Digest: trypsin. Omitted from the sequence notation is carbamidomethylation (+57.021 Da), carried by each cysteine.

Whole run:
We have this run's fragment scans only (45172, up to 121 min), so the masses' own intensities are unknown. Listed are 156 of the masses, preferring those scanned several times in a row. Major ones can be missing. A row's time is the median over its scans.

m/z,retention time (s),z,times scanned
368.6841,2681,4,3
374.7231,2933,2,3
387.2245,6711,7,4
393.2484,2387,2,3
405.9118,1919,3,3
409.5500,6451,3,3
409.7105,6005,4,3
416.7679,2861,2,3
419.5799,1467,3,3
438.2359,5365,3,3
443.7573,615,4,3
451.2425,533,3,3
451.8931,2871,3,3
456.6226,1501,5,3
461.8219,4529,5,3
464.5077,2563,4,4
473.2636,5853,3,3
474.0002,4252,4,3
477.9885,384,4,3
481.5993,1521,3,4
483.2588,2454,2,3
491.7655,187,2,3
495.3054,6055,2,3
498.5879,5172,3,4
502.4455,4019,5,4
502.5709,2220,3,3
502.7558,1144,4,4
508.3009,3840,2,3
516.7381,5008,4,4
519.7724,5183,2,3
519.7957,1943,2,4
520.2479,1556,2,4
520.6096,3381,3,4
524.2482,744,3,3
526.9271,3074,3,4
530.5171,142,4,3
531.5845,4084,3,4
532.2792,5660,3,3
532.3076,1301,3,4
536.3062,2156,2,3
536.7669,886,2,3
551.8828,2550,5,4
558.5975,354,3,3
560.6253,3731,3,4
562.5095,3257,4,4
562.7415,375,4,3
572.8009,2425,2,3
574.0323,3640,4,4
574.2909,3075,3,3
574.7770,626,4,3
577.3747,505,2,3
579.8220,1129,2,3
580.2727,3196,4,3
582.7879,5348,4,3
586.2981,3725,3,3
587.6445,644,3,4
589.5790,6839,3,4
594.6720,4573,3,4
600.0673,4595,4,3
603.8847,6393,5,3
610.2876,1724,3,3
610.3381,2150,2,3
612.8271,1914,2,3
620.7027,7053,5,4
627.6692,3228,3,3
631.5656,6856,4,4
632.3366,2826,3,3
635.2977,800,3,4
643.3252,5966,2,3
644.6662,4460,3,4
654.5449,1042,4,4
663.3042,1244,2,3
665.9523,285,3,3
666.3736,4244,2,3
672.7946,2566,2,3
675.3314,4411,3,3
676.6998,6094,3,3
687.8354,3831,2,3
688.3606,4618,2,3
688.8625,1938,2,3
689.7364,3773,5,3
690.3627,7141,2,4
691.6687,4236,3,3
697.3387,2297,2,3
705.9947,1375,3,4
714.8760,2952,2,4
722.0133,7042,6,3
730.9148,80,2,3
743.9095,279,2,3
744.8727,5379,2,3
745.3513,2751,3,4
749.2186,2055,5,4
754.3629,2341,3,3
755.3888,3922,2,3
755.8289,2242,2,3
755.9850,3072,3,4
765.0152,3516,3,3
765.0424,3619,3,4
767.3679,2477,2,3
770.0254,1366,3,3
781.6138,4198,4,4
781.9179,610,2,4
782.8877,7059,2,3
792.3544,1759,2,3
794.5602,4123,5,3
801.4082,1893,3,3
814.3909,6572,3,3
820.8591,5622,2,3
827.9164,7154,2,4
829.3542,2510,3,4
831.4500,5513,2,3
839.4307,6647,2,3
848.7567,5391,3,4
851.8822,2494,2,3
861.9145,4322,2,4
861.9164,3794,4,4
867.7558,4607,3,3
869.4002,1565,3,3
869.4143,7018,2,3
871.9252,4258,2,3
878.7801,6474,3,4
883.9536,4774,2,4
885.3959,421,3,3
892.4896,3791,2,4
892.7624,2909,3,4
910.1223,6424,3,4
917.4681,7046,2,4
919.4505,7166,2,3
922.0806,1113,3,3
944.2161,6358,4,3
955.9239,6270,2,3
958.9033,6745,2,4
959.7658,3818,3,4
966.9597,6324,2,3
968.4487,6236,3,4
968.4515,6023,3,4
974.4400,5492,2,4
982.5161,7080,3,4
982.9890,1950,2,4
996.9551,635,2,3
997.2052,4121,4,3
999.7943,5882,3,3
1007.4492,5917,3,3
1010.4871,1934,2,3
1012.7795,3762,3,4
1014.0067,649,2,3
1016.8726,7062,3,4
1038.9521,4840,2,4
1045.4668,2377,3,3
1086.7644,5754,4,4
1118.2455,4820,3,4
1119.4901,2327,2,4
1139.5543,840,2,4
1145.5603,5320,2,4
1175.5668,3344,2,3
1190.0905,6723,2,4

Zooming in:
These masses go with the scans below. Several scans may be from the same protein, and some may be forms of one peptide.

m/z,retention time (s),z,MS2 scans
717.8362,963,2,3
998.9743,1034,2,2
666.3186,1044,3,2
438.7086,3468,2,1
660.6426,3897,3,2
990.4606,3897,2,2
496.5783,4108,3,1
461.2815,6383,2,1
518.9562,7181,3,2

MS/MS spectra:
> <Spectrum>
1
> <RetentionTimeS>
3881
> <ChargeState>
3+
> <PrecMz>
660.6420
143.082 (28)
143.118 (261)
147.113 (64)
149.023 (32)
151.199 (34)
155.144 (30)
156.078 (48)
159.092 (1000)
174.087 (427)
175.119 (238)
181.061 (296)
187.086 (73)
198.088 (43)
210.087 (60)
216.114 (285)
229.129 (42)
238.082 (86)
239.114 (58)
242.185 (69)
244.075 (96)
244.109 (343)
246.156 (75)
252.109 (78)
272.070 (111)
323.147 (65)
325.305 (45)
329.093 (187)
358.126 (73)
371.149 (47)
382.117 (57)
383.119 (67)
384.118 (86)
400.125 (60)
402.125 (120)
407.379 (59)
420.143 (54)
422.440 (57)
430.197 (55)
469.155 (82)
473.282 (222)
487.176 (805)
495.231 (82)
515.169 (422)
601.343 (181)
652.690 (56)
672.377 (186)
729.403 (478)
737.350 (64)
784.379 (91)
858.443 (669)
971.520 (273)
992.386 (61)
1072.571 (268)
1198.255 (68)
Rank 1: [-17.0265]-QCGWAANHTLEGAQNLAR
Certainty: 0.99
From: a variant or close relative of S-ribosylhomocysteine lyase (luxS, O24931)
Labelled peaks:
159.092 imm(W)
487.176 a4
858.443 y8
729.403 y7
515.169 b4
244.109 int. GW
216.114 int. GW-28
971.520 y9
1072.571 y10
175.119 y1
473.282 y4
329.093 b3
672.377 y6
601.343 y5
272.070 b2
244.075 a2
252.109 int. NH
246.156 y2
323.147 int. ANH
239.114 int. HT
229.129 y2-17
143.082 int. AA

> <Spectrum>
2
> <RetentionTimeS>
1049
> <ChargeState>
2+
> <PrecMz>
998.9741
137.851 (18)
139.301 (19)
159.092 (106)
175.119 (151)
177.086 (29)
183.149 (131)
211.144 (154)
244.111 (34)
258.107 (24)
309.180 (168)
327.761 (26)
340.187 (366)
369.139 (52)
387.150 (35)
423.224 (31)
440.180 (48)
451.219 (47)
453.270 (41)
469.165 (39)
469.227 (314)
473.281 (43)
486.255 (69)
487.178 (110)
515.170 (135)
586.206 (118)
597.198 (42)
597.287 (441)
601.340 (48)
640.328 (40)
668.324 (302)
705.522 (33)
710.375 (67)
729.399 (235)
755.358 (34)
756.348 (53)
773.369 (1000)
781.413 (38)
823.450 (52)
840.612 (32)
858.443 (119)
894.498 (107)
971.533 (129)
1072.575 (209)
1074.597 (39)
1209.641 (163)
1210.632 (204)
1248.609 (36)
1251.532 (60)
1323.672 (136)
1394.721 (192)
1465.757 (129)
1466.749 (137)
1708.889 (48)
Relative to scan 1, this peptide measures about 17.03 Da heavier. Recurring here: that scan's y1, y4, y5, y7, y8, y9 and y10.
Rank 1: QCGWAANHTLEGAQNLAR
Certainty: 0.99
From: a variant or close relative of S-ribosylhomocysteine lyase (luxS, O24931)
Labelled peaks:
729.399 y7
1072.575 y10
1394.721 y13
1209.641 y11
175.119 y1
1466.749 y14+i
1323.672 y12
515.170 b4-17
1465.757 y14
971.533 y9
858.443 y8
586.206 b5-17
159.092 imm(W)
1251.532 b11-17
601.340 y5
473.281 y4
258.107 int. EGA

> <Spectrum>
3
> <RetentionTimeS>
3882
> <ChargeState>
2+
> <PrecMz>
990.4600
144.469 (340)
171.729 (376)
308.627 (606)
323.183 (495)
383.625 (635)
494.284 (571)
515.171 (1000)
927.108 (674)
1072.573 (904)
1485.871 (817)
Rank 1: [-17.0265]-QCGWAANHTLEGAQNLAR
Certainty: 0.60
From: a variant or close relative of S-ribosylhomocysteine lyase (luxS, O24931), if the peptide is right
Labelled peaks:
515.171 b4
1072.573 y10

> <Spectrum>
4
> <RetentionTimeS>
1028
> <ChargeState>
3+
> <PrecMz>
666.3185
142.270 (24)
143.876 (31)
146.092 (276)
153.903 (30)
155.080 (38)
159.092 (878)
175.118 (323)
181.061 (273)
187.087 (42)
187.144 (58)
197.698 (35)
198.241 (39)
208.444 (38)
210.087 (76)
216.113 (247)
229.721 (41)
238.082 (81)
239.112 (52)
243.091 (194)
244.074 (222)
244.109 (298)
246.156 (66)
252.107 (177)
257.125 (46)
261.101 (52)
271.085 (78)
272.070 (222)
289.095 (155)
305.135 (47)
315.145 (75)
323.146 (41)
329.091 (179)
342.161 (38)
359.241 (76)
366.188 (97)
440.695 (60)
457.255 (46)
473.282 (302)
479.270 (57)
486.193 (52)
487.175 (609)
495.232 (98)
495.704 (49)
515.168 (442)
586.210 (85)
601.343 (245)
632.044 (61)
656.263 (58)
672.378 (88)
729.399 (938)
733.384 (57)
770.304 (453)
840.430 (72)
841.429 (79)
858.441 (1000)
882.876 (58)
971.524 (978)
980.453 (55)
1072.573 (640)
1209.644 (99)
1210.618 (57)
Same neutral mass as scan 2, at another charge and at about the same time. The peaks in common include that scan's y1, y4, y5, y7, y8, y9 and y10.
Rank 1: QCGWAANHTLEGAQNLAR
Certainty: 0.99
From: a variant or close relative of S-ribosylhomocysteine lyase (luxS, O24931)
Labelled peaks:
858.441 y8
971.524 y9
729.399 y7
159.092 imm(W)
1072.573 y10
770.304 b7-18
515.168 b4-17
175.118 y1
473.282 y4
244.109 int. GW
216.113 int. GW-28
601.343 y5
272.070 b2-17
329.091 b3-17
252.107 int. NH
289.095 b2
672.378 y6
586.210 b5-17
271.085 b2-18
359.241 y3
315.145 int. GWA
840.430 y8-18
246.156 y2
656.263 b6-18
733.384 y14^2
239.112 int. HT
261.101 a2
257.125 int. AAN
323.146 int. ANH

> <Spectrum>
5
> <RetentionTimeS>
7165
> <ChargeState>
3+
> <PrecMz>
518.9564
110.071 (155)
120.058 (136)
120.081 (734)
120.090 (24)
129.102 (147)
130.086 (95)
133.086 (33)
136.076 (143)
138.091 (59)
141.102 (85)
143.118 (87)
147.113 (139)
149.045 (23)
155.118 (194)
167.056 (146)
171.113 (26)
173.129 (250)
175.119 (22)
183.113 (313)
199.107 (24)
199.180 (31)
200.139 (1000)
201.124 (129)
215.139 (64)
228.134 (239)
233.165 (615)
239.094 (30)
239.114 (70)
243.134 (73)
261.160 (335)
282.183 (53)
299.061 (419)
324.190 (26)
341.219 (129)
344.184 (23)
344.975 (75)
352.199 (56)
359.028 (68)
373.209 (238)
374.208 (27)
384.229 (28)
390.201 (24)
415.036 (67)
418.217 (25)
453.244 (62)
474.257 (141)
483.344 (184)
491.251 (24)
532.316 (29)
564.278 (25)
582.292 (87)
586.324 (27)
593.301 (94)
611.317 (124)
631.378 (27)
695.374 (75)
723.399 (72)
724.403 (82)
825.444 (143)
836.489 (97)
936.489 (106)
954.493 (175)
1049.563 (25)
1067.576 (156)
Rank 1: NLLFLETIHTPEK
Certainty: 0.99
From: Ribosome maturation factor RimM (rimM, A0A0B2E3E8)
Labelled peaks:
200.139 a2
120.081 imm(F)
233.165 int. LF-28
261.160 int. LF
228.134 b2
373.209 y3
954.493 y8
1067.576 y9
110.071 imm(H)
129.102 y1-18
825.444 y7
474.257 y4
147.113 y1
341.219 b3
611.317 y5
936.489 y8-18
130.086 y1-17
593.301 y5-18
724.403 y6
243.134 int. LE
239.114 int. HT
215.139 int. TI
453.244 int. TIHT
352.199 int. TIH
171.113 int. TP-28
324.190 b3-17
1049.563 y9-18
199.107 int. TP
491.251 int. FLET
390.201 int. FLE
344.184 int. LET

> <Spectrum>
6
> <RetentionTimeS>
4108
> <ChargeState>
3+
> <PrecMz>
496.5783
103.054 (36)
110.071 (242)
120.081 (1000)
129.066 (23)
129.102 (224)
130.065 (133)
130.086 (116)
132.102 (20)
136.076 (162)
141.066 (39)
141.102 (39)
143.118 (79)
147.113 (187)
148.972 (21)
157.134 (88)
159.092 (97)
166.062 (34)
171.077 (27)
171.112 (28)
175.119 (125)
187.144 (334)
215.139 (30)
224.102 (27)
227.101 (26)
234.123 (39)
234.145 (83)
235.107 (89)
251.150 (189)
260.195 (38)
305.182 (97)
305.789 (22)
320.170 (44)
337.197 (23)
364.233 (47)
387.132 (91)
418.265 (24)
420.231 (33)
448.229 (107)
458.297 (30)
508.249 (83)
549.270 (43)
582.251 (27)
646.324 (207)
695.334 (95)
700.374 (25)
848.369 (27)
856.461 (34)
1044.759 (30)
Rank 1: LHLESDFPECLK
Certainty: 0.99
From: Ribosome maturation factor RimM (rimM, A0A0B2E3E8)
Labelled peaks:
120.081 imm(F)
110.071 imm(H)
129.102 y1-18
646.324 y5
251.150 b2
147.113 y1
130.086 y1-17
695.334 b6
387.132 int. PEC
364.233 b3
549.270 y4
260.195 y2
420.231 y3
227.101 int. PE

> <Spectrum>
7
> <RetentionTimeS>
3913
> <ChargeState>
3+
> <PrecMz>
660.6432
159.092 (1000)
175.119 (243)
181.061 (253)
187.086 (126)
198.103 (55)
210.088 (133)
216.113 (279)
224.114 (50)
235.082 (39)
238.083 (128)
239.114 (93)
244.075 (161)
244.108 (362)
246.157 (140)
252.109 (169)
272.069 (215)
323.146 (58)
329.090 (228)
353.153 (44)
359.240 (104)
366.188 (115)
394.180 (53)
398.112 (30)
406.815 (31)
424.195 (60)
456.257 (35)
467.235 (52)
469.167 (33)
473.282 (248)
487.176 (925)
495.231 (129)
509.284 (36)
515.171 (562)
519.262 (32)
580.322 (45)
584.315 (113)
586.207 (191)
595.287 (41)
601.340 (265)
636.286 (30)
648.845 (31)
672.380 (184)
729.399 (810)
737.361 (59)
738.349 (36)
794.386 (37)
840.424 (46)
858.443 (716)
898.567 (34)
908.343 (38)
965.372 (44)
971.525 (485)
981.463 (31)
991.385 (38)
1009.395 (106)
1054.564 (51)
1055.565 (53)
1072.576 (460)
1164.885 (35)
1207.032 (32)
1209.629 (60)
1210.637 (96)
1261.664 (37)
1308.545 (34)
The same precursor as scan 1. Recurring here: scan 1's y2, y4, y5, y6, y7, y8, y9 and y10.
Rank 1: [-17.0265]-QCGWAANHTLEGAQNLAR
Certainty: 0.99
From: a variant or close relative of S-ribosylhomocysteine lyase (luxS, O24931)
Labelled peaks:
159.092 imm(W)
487.176 a4
729.399 y7
858.443 y8
515.171 b4
971.525 y9
1072.576 y10
244.108 int. GW
216.113 int. GW-28
601.340 y5
473.282 y4
175.119 y1
329.090 b3
272.069 b2
586.207 b5
672.380 y6
252.109 int. NH
244.075 a2
246.157 y2
584.315 y5-17
1009.395 b9
359.240 y3
239.114 int. HT
1209.629 y11
424.195 int. ANHT
323.146 int. ANH
1055.565 y10-18+i
1054.564 y10-18
224.114 int. NH-28
840.424 y8-18
908.343 b8
991.385 b9-18
456.257 y4-17
1308.545 b12

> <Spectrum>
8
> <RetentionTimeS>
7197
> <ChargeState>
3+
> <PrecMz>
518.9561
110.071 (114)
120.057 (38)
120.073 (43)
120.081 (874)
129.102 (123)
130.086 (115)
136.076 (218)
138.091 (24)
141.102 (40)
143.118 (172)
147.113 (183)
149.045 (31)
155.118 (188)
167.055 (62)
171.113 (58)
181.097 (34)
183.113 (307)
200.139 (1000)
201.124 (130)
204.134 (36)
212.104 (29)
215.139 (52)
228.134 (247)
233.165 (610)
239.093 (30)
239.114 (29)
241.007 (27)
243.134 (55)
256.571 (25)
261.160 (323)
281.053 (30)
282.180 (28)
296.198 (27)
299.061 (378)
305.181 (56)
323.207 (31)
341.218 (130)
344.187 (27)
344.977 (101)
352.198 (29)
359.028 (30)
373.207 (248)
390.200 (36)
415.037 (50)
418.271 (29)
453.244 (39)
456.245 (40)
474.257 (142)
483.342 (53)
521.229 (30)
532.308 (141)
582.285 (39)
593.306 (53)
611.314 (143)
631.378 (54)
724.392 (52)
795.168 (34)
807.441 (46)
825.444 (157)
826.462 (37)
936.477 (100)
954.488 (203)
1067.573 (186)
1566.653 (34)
Same precursor as scan 5. Shared peaks include that scan's y1, y3, y4, y5, y6, y7, y8 and y9.
Rank 1: NLLFLETIHTPEK
Certainty: 0.99
From: Ribosome maturation factor RimM (rimM, A0A0B2E3E8)
Labelled peaks:
200.139 a2
120.081 imm(F)
233.165 int. LF-28
261.160 int. LF
373.207 y3
228.134 b2
954.488 y8
1067.573 y9
147.113 y1
825.444 y7
611.314 y5
474.257 y4
341.218 b3
129.102 y1-18
130.086 y1-17
110.071 imm(H)
936.477 y8-18
243.134 int. LE
593.306 y5-18
215.139 int. TI
724.392 y6
807.441 y7-18
456.245 y4-18
453.244 int. TIHT
390.200 int. FLE
323.207 b3-18
352.198 int. TIH
239.114 int. HT

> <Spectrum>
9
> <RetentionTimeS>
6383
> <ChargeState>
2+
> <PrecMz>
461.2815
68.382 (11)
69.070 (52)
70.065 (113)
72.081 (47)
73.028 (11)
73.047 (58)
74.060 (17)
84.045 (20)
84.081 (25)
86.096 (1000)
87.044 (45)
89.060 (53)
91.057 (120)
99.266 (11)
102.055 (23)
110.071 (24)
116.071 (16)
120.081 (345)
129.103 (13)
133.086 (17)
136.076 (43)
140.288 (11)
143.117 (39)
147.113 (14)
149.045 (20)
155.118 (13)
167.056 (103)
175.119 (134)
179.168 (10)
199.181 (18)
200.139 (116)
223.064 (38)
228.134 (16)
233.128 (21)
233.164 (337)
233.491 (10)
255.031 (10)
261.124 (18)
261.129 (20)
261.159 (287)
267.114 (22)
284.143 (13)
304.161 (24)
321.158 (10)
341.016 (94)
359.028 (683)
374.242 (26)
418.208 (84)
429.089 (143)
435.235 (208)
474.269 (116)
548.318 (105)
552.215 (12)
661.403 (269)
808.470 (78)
Rank 1: IFLIPYR
Certainty: 0.98
From: Ribosome maturation factor RimM (rimM, A0A0B2E3E8)
Labelled peaks:
86.096 imm(L/I)
120.081 imm(F)
233.164 a2
261.159 b2
661.403 y5
435.235 y3
175.119 y1
70.065 imm(P)
548.318 y4
418.208 y3-17
808.470 y6
136.076 imm(Y)
374.242 b3
233.128 int. PY-28
261.124 int. PY
321.158 y2-17

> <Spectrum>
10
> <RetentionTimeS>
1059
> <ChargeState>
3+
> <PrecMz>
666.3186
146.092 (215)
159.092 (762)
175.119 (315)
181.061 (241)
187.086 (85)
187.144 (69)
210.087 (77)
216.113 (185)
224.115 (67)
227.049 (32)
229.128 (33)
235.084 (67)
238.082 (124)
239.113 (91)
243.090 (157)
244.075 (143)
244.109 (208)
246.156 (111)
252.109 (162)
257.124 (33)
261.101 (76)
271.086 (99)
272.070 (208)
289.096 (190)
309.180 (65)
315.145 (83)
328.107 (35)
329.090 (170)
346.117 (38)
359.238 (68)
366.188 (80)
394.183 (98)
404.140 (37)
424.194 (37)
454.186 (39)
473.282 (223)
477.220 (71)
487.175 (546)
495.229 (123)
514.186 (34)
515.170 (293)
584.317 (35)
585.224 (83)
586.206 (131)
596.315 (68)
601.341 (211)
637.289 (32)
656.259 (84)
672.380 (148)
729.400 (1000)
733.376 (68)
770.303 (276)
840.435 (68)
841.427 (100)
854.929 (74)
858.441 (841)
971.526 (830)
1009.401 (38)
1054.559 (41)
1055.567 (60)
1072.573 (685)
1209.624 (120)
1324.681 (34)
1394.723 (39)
The same precursor as scan 4. Shared peaks include that scan's y4, y5, y6, y7, y8, y9, y10 and y14^2.
Rank 1: QCGWAANHTLEGAQNLAR
Certainty: 0.99
From: a variant or close relative of S-ribosylhomocysteine lyase (luxS, O24931)
Labelled peaks:
729.400 y7
858.441 y8
971.526 y9
159.092 imm(W)
1072.573 y10
175.119 y1
515.170 b4-17
770.303 b7-18
473.282 y4
601.341 y5
244.109 int. GW
272.070 b2-17
289.096 b2
216.113 int. GW-28
329.090 b3-17
252.109 int. NH
672.380 y6
586.206 b5-17
1209.624 y11
246.156 y2
271.086 b2-18
394.183 int. AANH
239.113 int. HT
656.259 b6-18
315.145 int. GWA
585.224 b5-18
261.101 a2
854.929 y16^2
840.435 y8-18
359.238 y3
733.376 y14^2
596.315 y11-18^2
224.115 int. NH-28
1054.559 y10-18
454.186 b8-18^2
1394.723 y13
346.117 b3
1009.401 b9-17
424.194 int. ANHT
404.140 int. CGW
584.317 y5-17
328.107 b3-18
514.186 b4-18
257.124 int. AAN
229.128 y2-17

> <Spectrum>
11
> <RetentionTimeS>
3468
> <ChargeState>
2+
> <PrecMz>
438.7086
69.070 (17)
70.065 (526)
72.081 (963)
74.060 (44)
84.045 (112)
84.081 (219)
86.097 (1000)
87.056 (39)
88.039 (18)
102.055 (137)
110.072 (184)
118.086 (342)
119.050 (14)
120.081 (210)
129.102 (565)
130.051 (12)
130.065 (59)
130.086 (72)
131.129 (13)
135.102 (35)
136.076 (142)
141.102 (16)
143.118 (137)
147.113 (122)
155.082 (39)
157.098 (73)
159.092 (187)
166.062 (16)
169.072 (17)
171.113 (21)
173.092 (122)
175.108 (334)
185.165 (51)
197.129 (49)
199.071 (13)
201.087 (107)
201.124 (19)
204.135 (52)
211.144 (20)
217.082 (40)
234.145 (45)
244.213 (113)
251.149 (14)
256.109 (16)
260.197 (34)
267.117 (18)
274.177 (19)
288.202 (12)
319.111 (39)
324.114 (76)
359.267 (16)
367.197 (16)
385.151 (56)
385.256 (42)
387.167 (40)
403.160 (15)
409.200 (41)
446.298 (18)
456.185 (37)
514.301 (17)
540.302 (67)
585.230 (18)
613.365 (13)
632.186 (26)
Rank 1: AEWSEVGV
Certainty: 0.95
From: S-ribosylhomocysteine lyase (luxS, O24931)
Labelled peaks:
72.081 imm(V)
118.086 y1
175.108 y2
159.092 imm(W)
102.055 imm(E)
173.092 a2
84.045 imm(E-18)
201.087 b2
157.098 y2-18
385.151 int. EWS-18
387.167 b3
456.185 b4-18
274.177 y3
585.230 b5-18
403.160 int. EWS

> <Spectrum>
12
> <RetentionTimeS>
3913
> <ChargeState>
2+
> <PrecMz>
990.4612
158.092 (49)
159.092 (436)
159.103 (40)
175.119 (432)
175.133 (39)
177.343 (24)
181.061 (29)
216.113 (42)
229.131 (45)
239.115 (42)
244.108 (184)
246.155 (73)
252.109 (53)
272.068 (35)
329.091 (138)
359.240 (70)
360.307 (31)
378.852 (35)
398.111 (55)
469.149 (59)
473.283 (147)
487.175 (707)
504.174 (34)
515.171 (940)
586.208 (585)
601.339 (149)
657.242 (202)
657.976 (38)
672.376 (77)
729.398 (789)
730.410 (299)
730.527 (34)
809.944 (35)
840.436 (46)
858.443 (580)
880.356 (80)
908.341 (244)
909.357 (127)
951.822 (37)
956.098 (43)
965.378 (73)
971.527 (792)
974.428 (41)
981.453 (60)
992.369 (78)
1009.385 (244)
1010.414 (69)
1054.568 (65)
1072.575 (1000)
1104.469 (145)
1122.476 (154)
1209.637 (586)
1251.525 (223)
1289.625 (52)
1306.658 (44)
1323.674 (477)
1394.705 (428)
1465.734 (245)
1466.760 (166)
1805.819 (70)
The same neutral mass as scan 7, in a different charge state and at about the same time. Recurring here: scan 7's y4, y5, y6, y7, y8, y9, y10 and y11.
Rank 1: [-17.0265]-QCGWAANHTLEGAQNLAR
Certainty: 0.99
From: a variant or close relative of S-ribosylhomocysteine lyase (luxS, O24931)
Labelled peaks:
1072.575 y10
515.171 b4
971.527 y9
729.398 y7
487.175 a4
1209.637 y11
586.208 b5
858.443 y8
1323.674 y12
159.092 imm(W)
175.119 y1
1394.705 y13
1465.734 y14
908.341 b8
1009.385 b9
1251.525 b11
657.242 b6
244.108 int. GW
1122.476 b10
601.339 y5
473.283 y4
1104.469 b10-18
329.091 b3
880.356 a8
992.369 b9-17
672.376 y6
246.155 y2
359.240 y3
1805.819 b17
1054.568 y10-18
981.453 p-18^2
252.109 int. NH
158.092 y1-17
840.436 y8-18
229.131 y2-17
1306.658 y12-17
216.113 int. GW-28
239.115 int. HT
272.068 b2

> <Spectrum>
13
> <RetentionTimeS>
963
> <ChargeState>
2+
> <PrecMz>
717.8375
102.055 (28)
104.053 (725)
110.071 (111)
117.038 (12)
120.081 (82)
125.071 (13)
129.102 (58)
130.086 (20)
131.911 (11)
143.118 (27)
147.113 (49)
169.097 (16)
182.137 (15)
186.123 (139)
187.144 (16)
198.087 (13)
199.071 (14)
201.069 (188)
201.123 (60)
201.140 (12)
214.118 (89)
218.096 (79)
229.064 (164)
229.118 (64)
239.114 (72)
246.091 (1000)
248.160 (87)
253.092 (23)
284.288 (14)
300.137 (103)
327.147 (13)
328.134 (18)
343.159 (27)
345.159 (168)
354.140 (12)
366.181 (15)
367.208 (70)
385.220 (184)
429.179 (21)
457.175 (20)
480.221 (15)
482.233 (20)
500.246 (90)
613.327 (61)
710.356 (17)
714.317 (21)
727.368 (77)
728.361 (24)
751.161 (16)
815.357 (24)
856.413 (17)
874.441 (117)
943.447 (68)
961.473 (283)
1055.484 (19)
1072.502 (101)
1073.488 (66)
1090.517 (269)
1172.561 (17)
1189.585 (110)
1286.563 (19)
Rank 1: MNVESFNLDHTK
Certainty: 0.99
From: S-ribosylhomocysteine lyase (luxS, O24931)
Labelled peaks:
246.091 b2
104.053 imm(M)
961.473 y8
1090.517 y9
385.220 y3
345.159 b3
229.064 b2-17
186.123 int. NV-28
874.441 y7
110.071 imm(H)
1189.585 y10
1072.502 y9-18
500.246 y4
214.118 int. NV
248.160 y2
120.081 imm(F)
218.096 a2
727.368 y6
239.114 int. HT
367.208 y3-18
1073.488 y9-17
229.118 int. VE
613.327 y5
201.123 int. VE-28
129.102 y1-18
147.113 y1
102.055 imm(E)
343.159 int. NVE
253.092 int. DH
130.086 y1-17
457.175 b4-17
482.233 y4-18
328.134 b3-17
1172.561 y10-17
480.221 int. NLDH
327.147 b3-18
354.140 int. DHT

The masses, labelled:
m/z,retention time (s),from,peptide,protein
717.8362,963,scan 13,MNVESFNLDHTK,luxS
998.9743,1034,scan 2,QCGWAANHTLEGAQNLAR,a variant or close relative of luxS
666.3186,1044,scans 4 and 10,QCGWAANHTLEGAQNLAR,a variant or close relative of luxS
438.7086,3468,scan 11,AEWSEVGV,luxS
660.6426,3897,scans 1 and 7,[-17.0265]-QCGWAANHTLEGAQNLAR,a variant or close relative of luxS
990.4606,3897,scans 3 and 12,[-17.0265]-QCGWAANHTLEGAQNLAR,a variant or close relative of luxS
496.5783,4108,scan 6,LHLESDFPECLK,rimM
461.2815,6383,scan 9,IFLIPYR,rimM
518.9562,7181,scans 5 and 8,NLLFLETIHTPEK,rimM

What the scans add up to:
- Scans 1, 2, 4, 7, 10, 11, 12 and 13: 3 peptides of S-ribosylhomocysteine lyase (luxS, O24931) or of its close relatives. Scan 3 may belong here too.
- Scans 5, 6, 8 and 9: 3 peptides of Ribosome maturation factor RimM (rimM, A0A0B2E3E8). These scans cover residues 22-33, 65-77 and 152-158 of its 184 residues.